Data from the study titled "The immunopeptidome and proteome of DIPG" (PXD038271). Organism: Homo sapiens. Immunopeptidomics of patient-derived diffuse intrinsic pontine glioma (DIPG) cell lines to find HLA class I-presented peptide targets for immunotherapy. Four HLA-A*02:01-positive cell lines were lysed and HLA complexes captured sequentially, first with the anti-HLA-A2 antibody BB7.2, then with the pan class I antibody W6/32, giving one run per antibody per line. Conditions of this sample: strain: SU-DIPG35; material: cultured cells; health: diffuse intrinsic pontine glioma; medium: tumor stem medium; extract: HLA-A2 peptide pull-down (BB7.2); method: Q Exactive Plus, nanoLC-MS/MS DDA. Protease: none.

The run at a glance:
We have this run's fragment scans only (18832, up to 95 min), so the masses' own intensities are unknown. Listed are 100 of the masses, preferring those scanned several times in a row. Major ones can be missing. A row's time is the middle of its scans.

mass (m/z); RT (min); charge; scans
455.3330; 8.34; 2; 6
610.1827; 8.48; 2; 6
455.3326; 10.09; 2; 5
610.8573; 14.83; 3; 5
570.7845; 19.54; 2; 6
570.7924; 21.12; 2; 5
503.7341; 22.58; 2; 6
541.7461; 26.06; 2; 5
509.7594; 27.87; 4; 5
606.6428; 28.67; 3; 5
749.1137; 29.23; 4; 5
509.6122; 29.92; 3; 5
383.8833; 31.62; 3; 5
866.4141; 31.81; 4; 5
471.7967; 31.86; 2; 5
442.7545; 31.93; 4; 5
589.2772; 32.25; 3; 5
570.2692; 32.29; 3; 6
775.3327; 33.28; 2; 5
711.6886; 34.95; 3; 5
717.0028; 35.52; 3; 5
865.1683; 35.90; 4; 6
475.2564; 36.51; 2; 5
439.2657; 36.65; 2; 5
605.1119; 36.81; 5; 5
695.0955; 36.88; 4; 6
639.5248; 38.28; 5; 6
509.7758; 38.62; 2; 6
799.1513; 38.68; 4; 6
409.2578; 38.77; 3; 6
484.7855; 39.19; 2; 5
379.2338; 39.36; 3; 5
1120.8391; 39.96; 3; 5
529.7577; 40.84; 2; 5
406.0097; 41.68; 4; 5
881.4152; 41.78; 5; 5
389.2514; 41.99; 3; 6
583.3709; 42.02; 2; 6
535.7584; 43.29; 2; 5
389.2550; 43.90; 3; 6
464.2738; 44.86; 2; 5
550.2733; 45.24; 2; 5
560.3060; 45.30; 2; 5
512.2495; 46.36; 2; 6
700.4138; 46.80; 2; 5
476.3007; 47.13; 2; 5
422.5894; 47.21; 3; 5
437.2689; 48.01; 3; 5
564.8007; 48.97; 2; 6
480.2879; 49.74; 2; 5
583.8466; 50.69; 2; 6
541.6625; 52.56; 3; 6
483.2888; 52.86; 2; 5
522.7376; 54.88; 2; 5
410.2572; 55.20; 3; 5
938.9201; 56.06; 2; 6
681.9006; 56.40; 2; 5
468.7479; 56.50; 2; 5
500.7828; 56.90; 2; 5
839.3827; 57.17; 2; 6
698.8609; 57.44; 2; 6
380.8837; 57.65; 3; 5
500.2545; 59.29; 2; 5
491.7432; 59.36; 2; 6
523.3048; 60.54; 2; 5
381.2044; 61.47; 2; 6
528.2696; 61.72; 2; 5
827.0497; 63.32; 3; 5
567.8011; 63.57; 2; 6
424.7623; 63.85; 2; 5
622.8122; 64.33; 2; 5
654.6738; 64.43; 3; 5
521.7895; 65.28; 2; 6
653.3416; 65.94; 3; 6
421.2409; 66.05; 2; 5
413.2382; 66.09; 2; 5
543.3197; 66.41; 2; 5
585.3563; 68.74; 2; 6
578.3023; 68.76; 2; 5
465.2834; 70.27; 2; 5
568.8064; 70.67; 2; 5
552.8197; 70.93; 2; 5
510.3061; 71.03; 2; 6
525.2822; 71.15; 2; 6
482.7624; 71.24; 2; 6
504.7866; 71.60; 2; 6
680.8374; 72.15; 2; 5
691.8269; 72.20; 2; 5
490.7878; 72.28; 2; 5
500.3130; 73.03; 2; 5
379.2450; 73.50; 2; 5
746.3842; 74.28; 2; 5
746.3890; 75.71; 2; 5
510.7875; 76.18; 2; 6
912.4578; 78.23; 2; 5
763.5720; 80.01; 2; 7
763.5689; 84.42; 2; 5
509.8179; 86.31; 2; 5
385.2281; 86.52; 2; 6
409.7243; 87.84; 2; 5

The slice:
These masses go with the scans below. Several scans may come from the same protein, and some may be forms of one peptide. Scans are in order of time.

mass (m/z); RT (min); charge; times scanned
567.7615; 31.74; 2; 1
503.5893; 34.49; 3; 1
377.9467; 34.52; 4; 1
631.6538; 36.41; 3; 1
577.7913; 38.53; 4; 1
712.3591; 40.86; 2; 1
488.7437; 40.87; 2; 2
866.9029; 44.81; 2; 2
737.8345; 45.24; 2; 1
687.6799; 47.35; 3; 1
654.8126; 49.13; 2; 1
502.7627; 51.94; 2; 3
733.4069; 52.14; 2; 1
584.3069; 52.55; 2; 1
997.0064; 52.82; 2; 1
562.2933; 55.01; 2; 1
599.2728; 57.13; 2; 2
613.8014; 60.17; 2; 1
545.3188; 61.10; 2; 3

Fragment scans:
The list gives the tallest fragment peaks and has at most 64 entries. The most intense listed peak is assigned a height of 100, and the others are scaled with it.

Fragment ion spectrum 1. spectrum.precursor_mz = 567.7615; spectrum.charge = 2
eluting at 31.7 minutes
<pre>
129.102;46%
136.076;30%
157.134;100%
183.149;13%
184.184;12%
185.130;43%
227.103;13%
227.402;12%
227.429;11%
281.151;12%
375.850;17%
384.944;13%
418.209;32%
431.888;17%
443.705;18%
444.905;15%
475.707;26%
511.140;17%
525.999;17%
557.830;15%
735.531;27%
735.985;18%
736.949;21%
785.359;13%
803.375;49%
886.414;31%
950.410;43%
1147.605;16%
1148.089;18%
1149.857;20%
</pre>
Peak labels: 281.151 y2, 418.209 y3, 803.375 y6, 950.410 y7, 475.707 y7^2, 185.130 b2, 785.359 y6-18, 886.414 y7-64, 157.134 a2, 136.076 imm. Y
Possible peptides: {"ALM(ox)EQQHYV": "secure"}

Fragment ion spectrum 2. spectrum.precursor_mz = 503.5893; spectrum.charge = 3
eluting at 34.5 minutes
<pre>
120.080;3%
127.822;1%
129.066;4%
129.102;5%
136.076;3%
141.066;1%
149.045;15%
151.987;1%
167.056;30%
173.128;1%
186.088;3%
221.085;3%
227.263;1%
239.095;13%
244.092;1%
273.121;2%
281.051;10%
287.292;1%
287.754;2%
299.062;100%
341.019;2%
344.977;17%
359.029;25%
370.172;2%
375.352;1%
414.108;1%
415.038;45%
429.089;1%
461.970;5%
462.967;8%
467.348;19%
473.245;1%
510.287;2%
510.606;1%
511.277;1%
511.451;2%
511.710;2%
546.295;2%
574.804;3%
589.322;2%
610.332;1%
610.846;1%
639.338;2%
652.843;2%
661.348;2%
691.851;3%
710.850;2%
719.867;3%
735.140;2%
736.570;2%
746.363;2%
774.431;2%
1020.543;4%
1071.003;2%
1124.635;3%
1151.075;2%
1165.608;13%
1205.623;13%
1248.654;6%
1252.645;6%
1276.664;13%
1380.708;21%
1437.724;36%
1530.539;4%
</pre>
Peak labels: 370.172 y3, 1165.608 y9, 1252.645 y10, 1380.708 y12, 1437.724 y13, 129.066 b2, 186.088 b3, 1276.664 b12, 710.850 y13-17^2, 1248.654 a12, 273.121 internal GGAS
Possible peptides: {"AGGASPKLRWDHVD": "secure"}

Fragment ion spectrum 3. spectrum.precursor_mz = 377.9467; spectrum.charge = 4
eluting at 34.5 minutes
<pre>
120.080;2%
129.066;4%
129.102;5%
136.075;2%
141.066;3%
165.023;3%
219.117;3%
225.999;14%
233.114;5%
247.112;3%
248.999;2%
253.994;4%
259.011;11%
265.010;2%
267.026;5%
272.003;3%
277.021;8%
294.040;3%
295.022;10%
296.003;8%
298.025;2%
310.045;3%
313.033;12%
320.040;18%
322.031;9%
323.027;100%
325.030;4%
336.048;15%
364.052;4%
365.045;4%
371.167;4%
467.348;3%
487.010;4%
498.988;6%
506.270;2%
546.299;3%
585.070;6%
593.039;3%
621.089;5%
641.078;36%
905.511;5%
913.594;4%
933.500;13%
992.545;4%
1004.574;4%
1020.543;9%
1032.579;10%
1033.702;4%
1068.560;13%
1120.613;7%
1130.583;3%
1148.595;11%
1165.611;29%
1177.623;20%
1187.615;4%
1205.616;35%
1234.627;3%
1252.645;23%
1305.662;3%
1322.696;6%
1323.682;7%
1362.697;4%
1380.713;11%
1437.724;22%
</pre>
Same neutral mass as scan 2, at another charge and at about the same time. Shared peaks include scan 2's b2, y9, y10, y12 and y13.
Peak labels: 233.114 y2, 1068.560 y8, 1165.611 y9, 1252.645 y10, 1323.682 y11, 1380.713 y12, 1437.724 y13, 129.066 b2, 1148.595 y9-17, 1234.627 y10-18, 1305.662 y11-18, 1362.697 y12-18
Possible peptides: {"AGGASPKLRWDHVD": "secure"}

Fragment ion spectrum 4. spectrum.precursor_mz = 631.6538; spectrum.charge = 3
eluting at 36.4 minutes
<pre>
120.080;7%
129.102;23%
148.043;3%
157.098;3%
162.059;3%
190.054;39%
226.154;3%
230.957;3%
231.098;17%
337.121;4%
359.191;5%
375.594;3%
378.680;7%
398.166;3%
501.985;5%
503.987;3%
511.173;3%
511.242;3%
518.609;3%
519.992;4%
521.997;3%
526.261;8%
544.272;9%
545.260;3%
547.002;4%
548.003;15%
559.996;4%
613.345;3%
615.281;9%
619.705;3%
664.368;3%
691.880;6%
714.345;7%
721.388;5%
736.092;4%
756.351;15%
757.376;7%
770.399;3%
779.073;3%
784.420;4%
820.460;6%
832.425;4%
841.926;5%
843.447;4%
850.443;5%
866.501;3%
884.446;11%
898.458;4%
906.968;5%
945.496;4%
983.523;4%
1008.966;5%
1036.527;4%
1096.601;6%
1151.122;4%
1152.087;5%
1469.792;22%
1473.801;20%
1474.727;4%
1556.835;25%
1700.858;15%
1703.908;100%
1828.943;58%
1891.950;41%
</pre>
Peak labels: 231.098 y2, 359.191 y3, 545.260 y5, 756.351 y7, 378.680 y7^2, 884.446 y8, 983.523 y9, 1096.601 y10, 691.880 y13^2, 1469.792 y14, 1556.835 y15, 1703.908 y16, 190.054 b1, 337.121 b2, 770.399 y15-17^2, 843.447 y16-18^2, 162.059 a1, 226.154 internal KP, 398.166 internal PNGE, 526.261 internal PNGEK, 120.080 imm. F
Possible peptides: {"(ac)-M(ox)FSSSAKIVKPNGEKPD": "secure"}

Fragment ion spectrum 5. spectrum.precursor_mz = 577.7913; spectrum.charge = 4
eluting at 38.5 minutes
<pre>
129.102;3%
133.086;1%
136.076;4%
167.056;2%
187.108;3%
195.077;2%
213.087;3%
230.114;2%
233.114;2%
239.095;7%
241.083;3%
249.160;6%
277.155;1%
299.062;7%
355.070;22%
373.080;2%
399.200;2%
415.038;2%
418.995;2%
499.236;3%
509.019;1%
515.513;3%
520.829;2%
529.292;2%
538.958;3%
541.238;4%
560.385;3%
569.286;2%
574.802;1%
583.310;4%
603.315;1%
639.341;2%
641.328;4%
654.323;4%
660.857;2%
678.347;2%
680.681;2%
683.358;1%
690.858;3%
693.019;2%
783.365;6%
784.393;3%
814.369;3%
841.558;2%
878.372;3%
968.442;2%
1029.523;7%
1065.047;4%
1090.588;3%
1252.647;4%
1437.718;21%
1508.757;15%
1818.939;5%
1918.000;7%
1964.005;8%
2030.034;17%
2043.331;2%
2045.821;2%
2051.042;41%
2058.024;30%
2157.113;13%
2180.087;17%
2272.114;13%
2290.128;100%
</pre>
Relative to scan 3, the neutral mass is about 799.38 Da heavier. The peaks in common include scan 3's y2, y10 and y13. Shifted by that mass: scan 3's y12 to 2180.087 (y20 here).
Peak labels: 233.114 y2, 583.310 y9^2, 1252.647 y10, 690.858 y12^2, 1437.718 y13, 1508.757 y14, 1964.005 y18, 2051.042 y19, 2180.087 y20, 574.802 y9-17^2, 241.083 b2-17, 541.238 b5-17, 654.323 b6-17, 783.365 b7-17, 968.442 b10-17, 2058.024 b19-18, 1029.523 b19-18^2, 2157.113 b20-18, 230.114 a2
Possible peptides: {"QESGRLEAGGASPKLRWDHVD": "probable"}

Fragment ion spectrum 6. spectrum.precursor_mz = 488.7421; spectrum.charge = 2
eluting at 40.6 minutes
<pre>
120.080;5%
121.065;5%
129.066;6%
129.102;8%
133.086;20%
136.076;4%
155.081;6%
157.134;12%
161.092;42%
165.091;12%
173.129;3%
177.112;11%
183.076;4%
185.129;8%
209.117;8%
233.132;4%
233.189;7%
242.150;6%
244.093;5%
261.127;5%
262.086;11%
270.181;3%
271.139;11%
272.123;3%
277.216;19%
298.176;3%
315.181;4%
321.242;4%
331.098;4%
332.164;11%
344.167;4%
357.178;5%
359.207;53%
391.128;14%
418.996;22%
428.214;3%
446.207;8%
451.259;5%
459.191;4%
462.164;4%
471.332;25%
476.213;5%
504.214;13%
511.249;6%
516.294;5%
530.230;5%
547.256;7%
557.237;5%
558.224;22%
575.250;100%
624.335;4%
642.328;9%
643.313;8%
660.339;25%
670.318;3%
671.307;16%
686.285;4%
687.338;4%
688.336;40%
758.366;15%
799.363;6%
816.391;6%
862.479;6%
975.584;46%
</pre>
Peak labels: 161.092 y2, 185.129 b2, 332.164 b3, 446.207 b4, 575.250 b5, 688.336 b6, 816.391 b7, 271.139 y3-18, 272.123 y3-17, 511.249 b5-64, 557.237 b5-18, 558.224 b5-17, 624.335 b6-64, 670.318 b6-18, 671.307 b6-17, 799.363 b7-17, 157.134 a2, 547.256 a5, 660.339 a6, 357.178 internal NEI, 391.128 internal M(ox)NE, 504.214 internal LM(ox)NE
Possible peptides: {"ALM(ox)NEIQAA": "secure"}

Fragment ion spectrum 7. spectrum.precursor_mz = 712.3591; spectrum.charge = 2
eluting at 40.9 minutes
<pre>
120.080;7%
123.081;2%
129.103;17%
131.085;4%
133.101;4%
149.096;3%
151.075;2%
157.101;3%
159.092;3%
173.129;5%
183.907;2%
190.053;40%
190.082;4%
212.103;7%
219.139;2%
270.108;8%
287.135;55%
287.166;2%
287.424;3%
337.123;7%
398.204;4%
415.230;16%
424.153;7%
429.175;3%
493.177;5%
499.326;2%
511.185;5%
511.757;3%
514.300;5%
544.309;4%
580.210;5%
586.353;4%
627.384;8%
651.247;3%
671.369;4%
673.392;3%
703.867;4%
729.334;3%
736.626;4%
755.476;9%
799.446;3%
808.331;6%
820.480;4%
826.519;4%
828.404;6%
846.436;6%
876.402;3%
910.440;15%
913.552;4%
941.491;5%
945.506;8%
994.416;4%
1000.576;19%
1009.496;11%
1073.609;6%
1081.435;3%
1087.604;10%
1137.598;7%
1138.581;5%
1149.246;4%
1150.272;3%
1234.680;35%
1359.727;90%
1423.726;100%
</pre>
Against scan 4, this peptide measures about 469.24 Da lighter. The peaks in common include that scan's b1 and b2. Shifted by that mass: that scan's y9 to 514.300 (y5 here), y14 to 1000.576 (y10 here), y15 to 1087.604 (y11 here), y16 to 1234.680 (y12 here).
Peak labels: 190.082 y2, 287.135 y3, 415.230 y4, 514.300 y5, 627.384 y6, 755.476 y7, 826.519 y8, 913.552 y9, 1000.576 y10, 1087.604 y11, 544.309 y11^2, 1234.680 y12, 190.053 b1, 337.123 b2, 424.153 b3, 511.185 b4, 910.440 b8, 1009.496 b9, 1137.598 b10, 270.108 y3-17, 398.204 y4-17, 493.177 b4-18, 580.210 b5-18, 651.247 b6-18, 846.436 b8-64, 945.506 b9-64, 1423.726 precursor, 212.103 internal PN, 120.080 imm. F
Possible peptides: {"(ac)-M(ox)FSSSAKIVKPNG": "secure"}

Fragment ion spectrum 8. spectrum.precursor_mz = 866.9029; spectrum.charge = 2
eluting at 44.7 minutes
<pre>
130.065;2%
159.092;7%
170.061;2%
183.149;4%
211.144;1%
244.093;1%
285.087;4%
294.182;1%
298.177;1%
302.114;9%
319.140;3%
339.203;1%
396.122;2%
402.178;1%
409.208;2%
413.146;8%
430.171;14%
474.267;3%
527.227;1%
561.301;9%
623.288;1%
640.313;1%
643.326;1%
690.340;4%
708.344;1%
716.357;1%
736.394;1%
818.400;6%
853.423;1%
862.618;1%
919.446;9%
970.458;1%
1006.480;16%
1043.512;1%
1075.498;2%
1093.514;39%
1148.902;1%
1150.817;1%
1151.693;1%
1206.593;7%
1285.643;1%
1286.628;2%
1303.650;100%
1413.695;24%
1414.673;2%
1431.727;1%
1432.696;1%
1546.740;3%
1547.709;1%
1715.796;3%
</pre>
Peak labels: 474.267 y4, 561.301 y5, 690.340 y6, 818.400 y7, 919.446 y8, 1006.480 y9, 1093.514 y10, 1206.593 y11, 1303.650 y12, 1431.727 y13, 716.357 y13^2, 1546.740 y14, 302.114 b2, 430.171 b3, 527.227 b4, 640.313 b5, 1075.498 y10-18, 1285.643 y12-18, 1286.628 y12-17, 643.326 y12-18^2, 1413.695 y13-18, 1414.673 y13-17, 413.146 b3-17, 623.288 b5-17, 402.178 a3, 183.149 internal PI-28, 211.144 internal PI, 244.093 internal DQ, 298.177 internal PIS, 339.203 internal QPI, 159.092 imm. W
Possible peptides: {"WDQPISSTQESGRLE": "secure"}

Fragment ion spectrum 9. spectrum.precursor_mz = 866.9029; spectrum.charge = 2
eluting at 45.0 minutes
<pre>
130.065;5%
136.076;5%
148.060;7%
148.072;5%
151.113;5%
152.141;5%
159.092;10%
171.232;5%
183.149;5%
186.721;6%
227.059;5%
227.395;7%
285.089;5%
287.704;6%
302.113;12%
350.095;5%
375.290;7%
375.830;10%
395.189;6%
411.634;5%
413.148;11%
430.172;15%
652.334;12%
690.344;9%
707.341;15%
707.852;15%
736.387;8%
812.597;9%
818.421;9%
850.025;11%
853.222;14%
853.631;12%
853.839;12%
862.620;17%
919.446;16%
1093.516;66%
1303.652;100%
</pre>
The same precursor as scan 8 and at about the same time. The peaks in common include that scan's b2, b3, y6, y8, y10 and y12.
Peak labels: 148.060 y1, 690.344 y6, 919.446 y8, 1093.516 y10, 1303.652 y12, 652.334 y12^2, 302.113 b2, 430.172 b3, 707.852 y13-17^2, 413.148 b3-17, 159.092 imm. W
Possible peptides: {"WDQPISSTQESGRLE": "probable"}

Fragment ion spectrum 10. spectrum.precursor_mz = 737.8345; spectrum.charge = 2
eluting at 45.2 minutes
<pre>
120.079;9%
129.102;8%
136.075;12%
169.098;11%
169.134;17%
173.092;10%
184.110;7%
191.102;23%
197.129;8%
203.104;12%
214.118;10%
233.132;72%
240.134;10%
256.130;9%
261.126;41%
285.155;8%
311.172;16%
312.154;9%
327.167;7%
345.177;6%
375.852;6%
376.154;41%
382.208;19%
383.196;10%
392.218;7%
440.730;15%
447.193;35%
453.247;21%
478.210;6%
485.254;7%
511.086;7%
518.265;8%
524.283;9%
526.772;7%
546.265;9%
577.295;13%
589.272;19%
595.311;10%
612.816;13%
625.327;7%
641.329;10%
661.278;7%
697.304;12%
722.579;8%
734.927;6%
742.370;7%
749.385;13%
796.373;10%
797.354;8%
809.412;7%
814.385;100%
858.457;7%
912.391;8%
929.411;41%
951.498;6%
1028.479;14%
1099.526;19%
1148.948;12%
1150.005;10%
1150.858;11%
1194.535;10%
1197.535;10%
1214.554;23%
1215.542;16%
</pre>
Peak labels: 589.272 y5, 814.385 y7, 929.411 y8, 1028.479 y9, 1099.526 y10, 1214.554 y11, 261.126 b2, 376.154 b3, 447.193 b4, 546.265 b5, 661.278 b6, 1194.535 b11, 797.354 y7-17, 912.391 y8-17, 1197.535 y11-17, 197.129 b2-64, 312.154 b3-64, 383.196 b4-64, 233.132 a2, 518.265 a5, 697.304 internal PQHNGY, 136.075 imm. Y
Possible peptides: {"M(ox)LDAVDPQHNGYV": "secure"}

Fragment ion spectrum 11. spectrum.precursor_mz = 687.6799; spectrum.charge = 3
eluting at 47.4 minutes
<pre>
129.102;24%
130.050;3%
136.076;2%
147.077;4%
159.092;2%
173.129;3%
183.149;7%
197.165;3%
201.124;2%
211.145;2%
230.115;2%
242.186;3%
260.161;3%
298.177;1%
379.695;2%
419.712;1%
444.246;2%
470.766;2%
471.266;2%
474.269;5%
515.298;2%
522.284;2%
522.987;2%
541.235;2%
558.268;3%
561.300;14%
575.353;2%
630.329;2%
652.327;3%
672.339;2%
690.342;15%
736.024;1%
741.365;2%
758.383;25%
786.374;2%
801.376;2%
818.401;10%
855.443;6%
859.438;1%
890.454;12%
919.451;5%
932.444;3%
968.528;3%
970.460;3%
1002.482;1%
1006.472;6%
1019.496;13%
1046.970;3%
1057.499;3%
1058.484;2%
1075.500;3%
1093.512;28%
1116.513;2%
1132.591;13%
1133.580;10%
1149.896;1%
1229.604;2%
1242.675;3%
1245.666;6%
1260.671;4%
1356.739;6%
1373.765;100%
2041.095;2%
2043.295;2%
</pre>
Against scan 8, the neutral mass is about 328.23 Da heavier. Shared peaks include that scan's y4, y5, y6, y7, y8, y9 and y10. Shifted by that mass: scan 8's b2 to 630.329 (b5 here), b3 to 758.383 (b6 here), b4 to 855.443 (b7 here), b5 to 968.528 (b8 here).
Peak labels: 474.269 y4, 561.300 y5, 690.342 y6, 818.401 y7, 919.451 y8, 1006.472 y9, 1093.512 y10, 652.327 y12^2, 201.124 b2, 515.298 b4, 630.329 b5, 758.383 b6, 379.695 b6^2, 855.443 b7, 968.528 b8, 130.050 y1-18, 672.339 y6-18, 801.376 y7-17, 1075.500 y10-18, 741.365 b6-17, 419.712 b7-17^2, 173.129 a2, 298.177 internal PIS, 558.268 internal KWDQ, 159.092 imm. W
Possible peptides: {"SLKWDQPISSTQESGRLE": "secure"}
Likely co-fragmented peptide: KLLEGEESRISL (2+, m/z 687.38): 242.186 b2, 575.353 y5, 890.454 y8, 1019.496 y9, 1132.591 y10, 1242.675 b11, 1245.666 y11

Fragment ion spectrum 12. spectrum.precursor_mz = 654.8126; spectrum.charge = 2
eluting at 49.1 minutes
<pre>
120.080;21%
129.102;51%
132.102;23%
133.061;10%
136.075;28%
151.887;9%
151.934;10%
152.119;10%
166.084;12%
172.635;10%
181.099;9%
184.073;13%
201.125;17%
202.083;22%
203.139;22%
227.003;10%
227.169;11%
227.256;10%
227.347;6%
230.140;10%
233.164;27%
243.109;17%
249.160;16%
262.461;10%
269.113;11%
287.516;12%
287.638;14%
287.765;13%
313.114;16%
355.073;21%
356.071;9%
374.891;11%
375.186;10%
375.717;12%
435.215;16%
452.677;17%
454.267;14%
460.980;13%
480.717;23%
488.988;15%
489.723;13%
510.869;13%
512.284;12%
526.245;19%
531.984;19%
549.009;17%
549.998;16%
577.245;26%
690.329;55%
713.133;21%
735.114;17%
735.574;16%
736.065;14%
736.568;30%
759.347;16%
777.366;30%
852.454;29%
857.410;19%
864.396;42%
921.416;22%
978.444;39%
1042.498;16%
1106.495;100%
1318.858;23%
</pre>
Peak labels: 132.102 y1, 203.139 y2, 577.245 b4, 690.329 b5, 777.366 b6, 864.396 b7, 978.444 b8, 489.723 b8^2, 1106.495 b9, 759.347 b6-18, 480.717 b8-18^2, 1042.498 b9-64
Possible peptides: {"KM(ox)WDLSSNQAI": "secure"}

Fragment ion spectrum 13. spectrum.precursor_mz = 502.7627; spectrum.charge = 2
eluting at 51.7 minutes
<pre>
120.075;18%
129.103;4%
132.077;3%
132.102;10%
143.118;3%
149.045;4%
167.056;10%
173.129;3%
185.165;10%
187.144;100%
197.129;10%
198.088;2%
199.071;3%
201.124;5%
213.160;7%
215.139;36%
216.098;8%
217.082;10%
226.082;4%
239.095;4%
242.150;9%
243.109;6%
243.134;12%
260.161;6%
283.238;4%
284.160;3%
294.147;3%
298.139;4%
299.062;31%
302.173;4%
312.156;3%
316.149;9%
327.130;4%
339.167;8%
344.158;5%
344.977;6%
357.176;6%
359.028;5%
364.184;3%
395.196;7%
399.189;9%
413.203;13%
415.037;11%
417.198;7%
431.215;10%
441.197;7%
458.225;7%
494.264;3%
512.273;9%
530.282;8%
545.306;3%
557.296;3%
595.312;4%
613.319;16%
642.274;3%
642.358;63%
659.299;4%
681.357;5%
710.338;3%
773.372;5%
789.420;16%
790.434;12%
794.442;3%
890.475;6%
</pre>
Peak labels: 132.102 y1, 260.161 y2, 215.139 b2, 302.173 b3, 431.215 b4, 530.282 b5, 242.150 y2-18, 243.134 y2-17, 357.176 y3-17, 458.225 y4-17, 557.296 y5-17, 773.372 y7-17, 197.129 b2-18, 284.160 b3-18, 413.203 b4-18, 512.273 b5-18, 613.319 b6-18, 187.144 a2, 173.129 internal LS-28, 198.088 internal TN-18, 199.071 internal SE-18, 201.124 internal LS, 216.098 internal TN, 217.082 internal SE, 243.109 internal NQ, 298.139 internal SEV-18, 316.149 internal SEV, 344.158 internal TNQ, 417.198 internal SEVT
Possible peptides: {"TLSEVTNQL": "secure"}

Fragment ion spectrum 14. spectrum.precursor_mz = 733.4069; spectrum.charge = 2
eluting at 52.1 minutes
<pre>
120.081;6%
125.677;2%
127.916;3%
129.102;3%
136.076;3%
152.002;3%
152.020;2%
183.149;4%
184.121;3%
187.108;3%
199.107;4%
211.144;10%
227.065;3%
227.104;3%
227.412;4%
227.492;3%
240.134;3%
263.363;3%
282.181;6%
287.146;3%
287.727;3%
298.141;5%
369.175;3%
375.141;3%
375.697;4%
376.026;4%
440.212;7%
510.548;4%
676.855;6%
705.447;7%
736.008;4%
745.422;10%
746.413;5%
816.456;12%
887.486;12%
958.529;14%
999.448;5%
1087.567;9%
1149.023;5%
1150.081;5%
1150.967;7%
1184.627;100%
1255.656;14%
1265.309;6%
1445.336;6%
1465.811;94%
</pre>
Peak labels: 745.422 y7, 816.456 y8, 887.486 y9, 958.529 y10, 1087.567 y11, 1184.627 y12, 1255.656 y13, 676.855 y14^2, 211.144 b2, 282.181 b3, 183.149 a2, 199.107 internal PE-28, 227.104 internal PE, 298.141 internal APE, 369.175 internal APEA, 440.212 internal PEAAA
Possible peptides: {"LPAPEAAAGSELALR": "secure"}

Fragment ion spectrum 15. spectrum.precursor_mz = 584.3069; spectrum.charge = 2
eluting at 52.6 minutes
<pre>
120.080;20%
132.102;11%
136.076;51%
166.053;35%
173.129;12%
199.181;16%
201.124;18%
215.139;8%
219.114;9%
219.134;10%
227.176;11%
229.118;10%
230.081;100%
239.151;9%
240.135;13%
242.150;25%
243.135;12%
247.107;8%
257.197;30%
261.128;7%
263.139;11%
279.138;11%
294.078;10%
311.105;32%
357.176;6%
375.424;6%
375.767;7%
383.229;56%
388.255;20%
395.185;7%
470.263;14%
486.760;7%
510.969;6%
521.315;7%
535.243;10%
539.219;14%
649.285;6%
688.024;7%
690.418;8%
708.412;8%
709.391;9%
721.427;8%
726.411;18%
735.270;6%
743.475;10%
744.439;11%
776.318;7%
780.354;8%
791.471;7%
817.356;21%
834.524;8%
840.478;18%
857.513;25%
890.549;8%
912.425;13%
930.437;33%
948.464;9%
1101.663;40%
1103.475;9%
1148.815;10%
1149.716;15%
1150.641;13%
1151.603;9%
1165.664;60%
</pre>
Peak labels: 132.102 y1, 388.255 y3, 744.439 y6, 857.513 y7, 311.105 b2, 539.219 b4, 780.354 b6, 242.150 y2-18, 243.135 y2-17, 726.411 y6-18, 840.478 y7-17, 247.107 b2-64, 357.176 internal DLQ, 470.263 internal LDLQ, 136.076 imm. Y
Possible peptides: {"YM(ox)LDLQKQL": "secure"}

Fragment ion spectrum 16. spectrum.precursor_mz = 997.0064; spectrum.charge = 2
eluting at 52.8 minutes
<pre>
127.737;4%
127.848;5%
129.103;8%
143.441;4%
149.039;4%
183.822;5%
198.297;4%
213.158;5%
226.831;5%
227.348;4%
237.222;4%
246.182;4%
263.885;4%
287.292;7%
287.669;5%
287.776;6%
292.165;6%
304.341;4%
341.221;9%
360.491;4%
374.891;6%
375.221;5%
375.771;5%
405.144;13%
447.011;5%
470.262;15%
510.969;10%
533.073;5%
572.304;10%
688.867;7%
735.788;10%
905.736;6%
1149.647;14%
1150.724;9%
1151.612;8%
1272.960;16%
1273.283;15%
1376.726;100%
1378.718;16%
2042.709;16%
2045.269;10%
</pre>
Peak labels: 246.182 y2, 572.304 y4, 1376.726 y12, 688.867 y12^2, 213.158 b2, 341.221 b3, 470.262 b4, 405.144 internal QEM(ox)
Possible peptides: {"IVQEM(ox)PPQSPANIYYKV": "probable"}

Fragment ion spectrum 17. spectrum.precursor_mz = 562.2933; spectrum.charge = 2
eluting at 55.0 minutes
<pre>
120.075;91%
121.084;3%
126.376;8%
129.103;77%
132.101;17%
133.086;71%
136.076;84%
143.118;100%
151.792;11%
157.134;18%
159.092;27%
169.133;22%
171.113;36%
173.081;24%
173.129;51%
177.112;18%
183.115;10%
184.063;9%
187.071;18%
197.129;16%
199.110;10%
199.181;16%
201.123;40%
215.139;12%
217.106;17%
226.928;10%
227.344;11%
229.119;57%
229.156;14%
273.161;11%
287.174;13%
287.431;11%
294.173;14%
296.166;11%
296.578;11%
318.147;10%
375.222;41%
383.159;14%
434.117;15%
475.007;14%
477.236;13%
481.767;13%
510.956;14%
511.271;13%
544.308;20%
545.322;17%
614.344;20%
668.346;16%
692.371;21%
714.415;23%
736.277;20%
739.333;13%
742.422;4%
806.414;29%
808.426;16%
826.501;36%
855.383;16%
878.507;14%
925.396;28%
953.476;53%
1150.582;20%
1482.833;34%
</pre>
Peak labels: 375.222 y3, 545.322 y5, 692.371 y6, 806.414 y7, 953.476 y8, 477.236 y8^2, 171.113 b2, 229.119 y2-18, 143.118 a2, 318.147 internal M(ox)GL
Possible peptides: {"GLFNM(ox)GLKEV": "secure"}

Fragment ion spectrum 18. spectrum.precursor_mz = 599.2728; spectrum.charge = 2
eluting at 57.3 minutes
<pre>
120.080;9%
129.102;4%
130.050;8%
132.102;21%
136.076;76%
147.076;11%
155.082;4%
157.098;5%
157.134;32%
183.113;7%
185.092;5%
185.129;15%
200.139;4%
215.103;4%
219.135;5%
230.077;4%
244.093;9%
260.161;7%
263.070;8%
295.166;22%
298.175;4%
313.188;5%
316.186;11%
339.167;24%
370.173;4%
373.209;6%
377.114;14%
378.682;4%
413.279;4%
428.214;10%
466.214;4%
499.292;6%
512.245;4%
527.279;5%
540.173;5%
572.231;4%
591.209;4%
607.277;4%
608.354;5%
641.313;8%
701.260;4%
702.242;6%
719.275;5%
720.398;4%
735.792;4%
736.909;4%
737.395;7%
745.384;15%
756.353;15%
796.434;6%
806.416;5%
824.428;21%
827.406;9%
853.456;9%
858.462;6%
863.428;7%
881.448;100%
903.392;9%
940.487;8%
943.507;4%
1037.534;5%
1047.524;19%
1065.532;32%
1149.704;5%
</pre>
Peak labels: 132.102 y1, 295.166 y2, 185.129 b2, 313.188 b3, 428.214 b4, 527.279 b5, 756.353 b7, 903.392 b8, 607.277 y5-64, 157.134 a2, 499.292 a5, 377.114 internal NDM(ox), 136.076 imm. Y
Possible peptides: {"ALQDVNDM(ox)YL": "secure"}

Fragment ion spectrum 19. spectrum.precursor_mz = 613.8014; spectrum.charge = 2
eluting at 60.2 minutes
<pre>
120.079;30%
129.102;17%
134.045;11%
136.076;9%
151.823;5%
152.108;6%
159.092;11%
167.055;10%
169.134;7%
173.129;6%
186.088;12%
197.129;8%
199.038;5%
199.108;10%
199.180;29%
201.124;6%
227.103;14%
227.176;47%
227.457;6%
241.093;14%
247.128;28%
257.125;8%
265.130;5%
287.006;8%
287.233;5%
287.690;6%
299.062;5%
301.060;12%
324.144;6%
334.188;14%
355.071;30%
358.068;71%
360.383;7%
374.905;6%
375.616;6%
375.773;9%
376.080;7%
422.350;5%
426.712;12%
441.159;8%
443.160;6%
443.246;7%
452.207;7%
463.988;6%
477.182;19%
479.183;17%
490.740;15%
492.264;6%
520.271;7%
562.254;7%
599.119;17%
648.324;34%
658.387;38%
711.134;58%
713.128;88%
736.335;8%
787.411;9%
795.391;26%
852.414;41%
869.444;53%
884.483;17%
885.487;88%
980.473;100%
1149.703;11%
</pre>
Peak labels: 134.045 y1, 247.128 y2, 197.129 b2, 334.188 b3, 520.271 b4, 648.324 b5, 795.391 b6, 852.414 b7, 426.712 b7^2, 980.473 b8, 490.740 b8^2, 562.254 y5-17, 169.134 a2, 452.207 internal HWQ, 120.079 imm. F, 159.092 imm. W
Possible peptides: {"PVHWQFGQLD": "secure"}

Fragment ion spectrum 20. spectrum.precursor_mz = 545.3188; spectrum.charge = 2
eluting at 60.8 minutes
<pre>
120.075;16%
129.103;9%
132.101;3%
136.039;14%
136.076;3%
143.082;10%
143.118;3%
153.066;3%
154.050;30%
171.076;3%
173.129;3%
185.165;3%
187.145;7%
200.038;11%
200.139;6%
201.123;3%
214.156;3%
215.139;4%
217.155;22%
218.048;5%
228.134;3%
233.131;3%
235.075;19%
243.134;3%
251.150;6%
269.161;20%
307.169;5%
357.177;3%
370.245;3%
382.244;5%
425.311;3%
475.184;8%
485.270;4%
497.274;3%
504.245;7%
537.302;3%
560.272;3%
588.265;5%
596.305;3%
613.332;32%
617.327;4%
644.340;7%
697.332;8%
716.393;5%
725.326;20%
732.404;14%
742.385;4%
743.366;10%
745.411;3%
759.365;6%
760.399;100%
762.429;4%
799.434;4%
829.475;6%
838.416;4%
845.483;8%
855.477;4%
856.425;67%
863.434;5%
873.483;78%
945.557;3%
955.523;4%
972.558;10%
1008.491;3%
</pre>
Peak labels: 217.155 y2, 370.245 b3, 485.270 b4, 613.332 b5, 307.169 b5^2, 760.399 b6, 873.483 b7, 972.558 b8, 596.305 b5-17, 742.385 b6-18, 743.366 b6-17, 855.477 b7-18, 955.523 b8-17, 732.404 a6, 845.483 a7, 357.177 internal QID, 504.245 internal IDQF
Possible peptides: {"KQIDQFLVV": "secure"}
Likely co-fragmented peptide: SM(ox)PDFDLHL (2+, m/z 545.75): 132.101 y1, 235.075 b2, 269.161 y2, 382.244 y3, 497.274 y4, 644.340 y5, 759.365 y6, 856.425 y7

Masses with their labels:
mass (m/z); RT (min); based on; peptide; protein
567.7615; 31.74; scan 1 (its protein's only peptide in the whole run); ALM(ox)EQQHYV; ITGB8 (rests on one peptide)
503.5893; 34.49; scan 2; AGGASPKLRWDHVD; C6orf47
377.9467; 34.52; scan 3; AGGASPKLRWDHVD; C6orf47
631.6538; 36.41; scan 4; (ac)-M(ox)FSSSAKIVKPNGEKPD; RPS7
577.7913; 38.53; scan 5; QESGRLEAGGASPKLRWDHVD; C6orf47
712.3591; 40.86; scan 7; (ac)-M(ox)FSSSAKIVKPNG; RPS7
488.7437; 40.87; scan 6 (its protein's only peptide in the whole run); ALM(ox)NEIQAA; RABGAP1L (rests on one peptide)
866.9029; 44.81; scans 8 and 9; WDQPISSTQESGRLE; C6orf47
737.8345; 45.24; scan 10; M(ox)LDAVDPQHNGYV; SIK2
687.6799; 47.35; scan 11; SLKWDQPISSTQESGRLE; C6orf47
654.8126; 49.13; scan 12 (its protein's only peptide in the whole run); KM(ox)WDLSSNQAI; RAE1 (rests on one peptide)
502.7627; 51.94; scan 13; TLSEVTNQL; SIK2
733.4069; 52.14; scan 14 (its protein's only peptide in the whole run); LPAPEAAAGSELALR; FGFBP3 (rests on one peptide)
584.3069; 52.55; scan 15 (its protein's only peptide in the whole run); YM(ox)LDLQKQL; SH3GLB1 (rests on one peptide)
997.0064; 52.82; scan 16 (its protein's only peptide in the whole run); IVQEM(ox)PPQSPANIYYKV; EFNB1 (or a close relative) (rests on one peptide)
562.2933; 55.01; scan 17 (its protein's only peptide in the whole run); GLFNM(ox)GLKEV; MAML2 (rests on one peptide)
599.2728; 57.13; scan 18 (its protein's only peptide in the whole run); ALQDVNDM(ox)YL; MTSS2 (rests on one peptide)
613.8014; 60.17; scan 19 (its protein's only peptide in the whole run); PVHWQFGQLD; SPARC (rests on one peptide)
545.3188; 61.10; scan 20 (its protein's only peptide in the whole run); KQIDQFLVV; MTA1 (rests on one peptide)

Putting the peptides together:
- Scans 2, 3, 5, 8, 9 and 11: 4 peptides of Uncharacterized protein C6orf47 (C6orf47, O95873). These scans cover residues 90-121 of its 294 residues.
- Scans 4 and 7: 2 peptides of Small ribosomal subunit protein eS7 (RPS7, P62081). These scans cover residues 1-17 of its 194 residues.
- Scans 10 and 13: 2 peptides of Serine/threonine-protein kinase SIK2 (SIK2, Q9H0K1). These scans cover residues 484-492 and 911-923 of its 926 residues.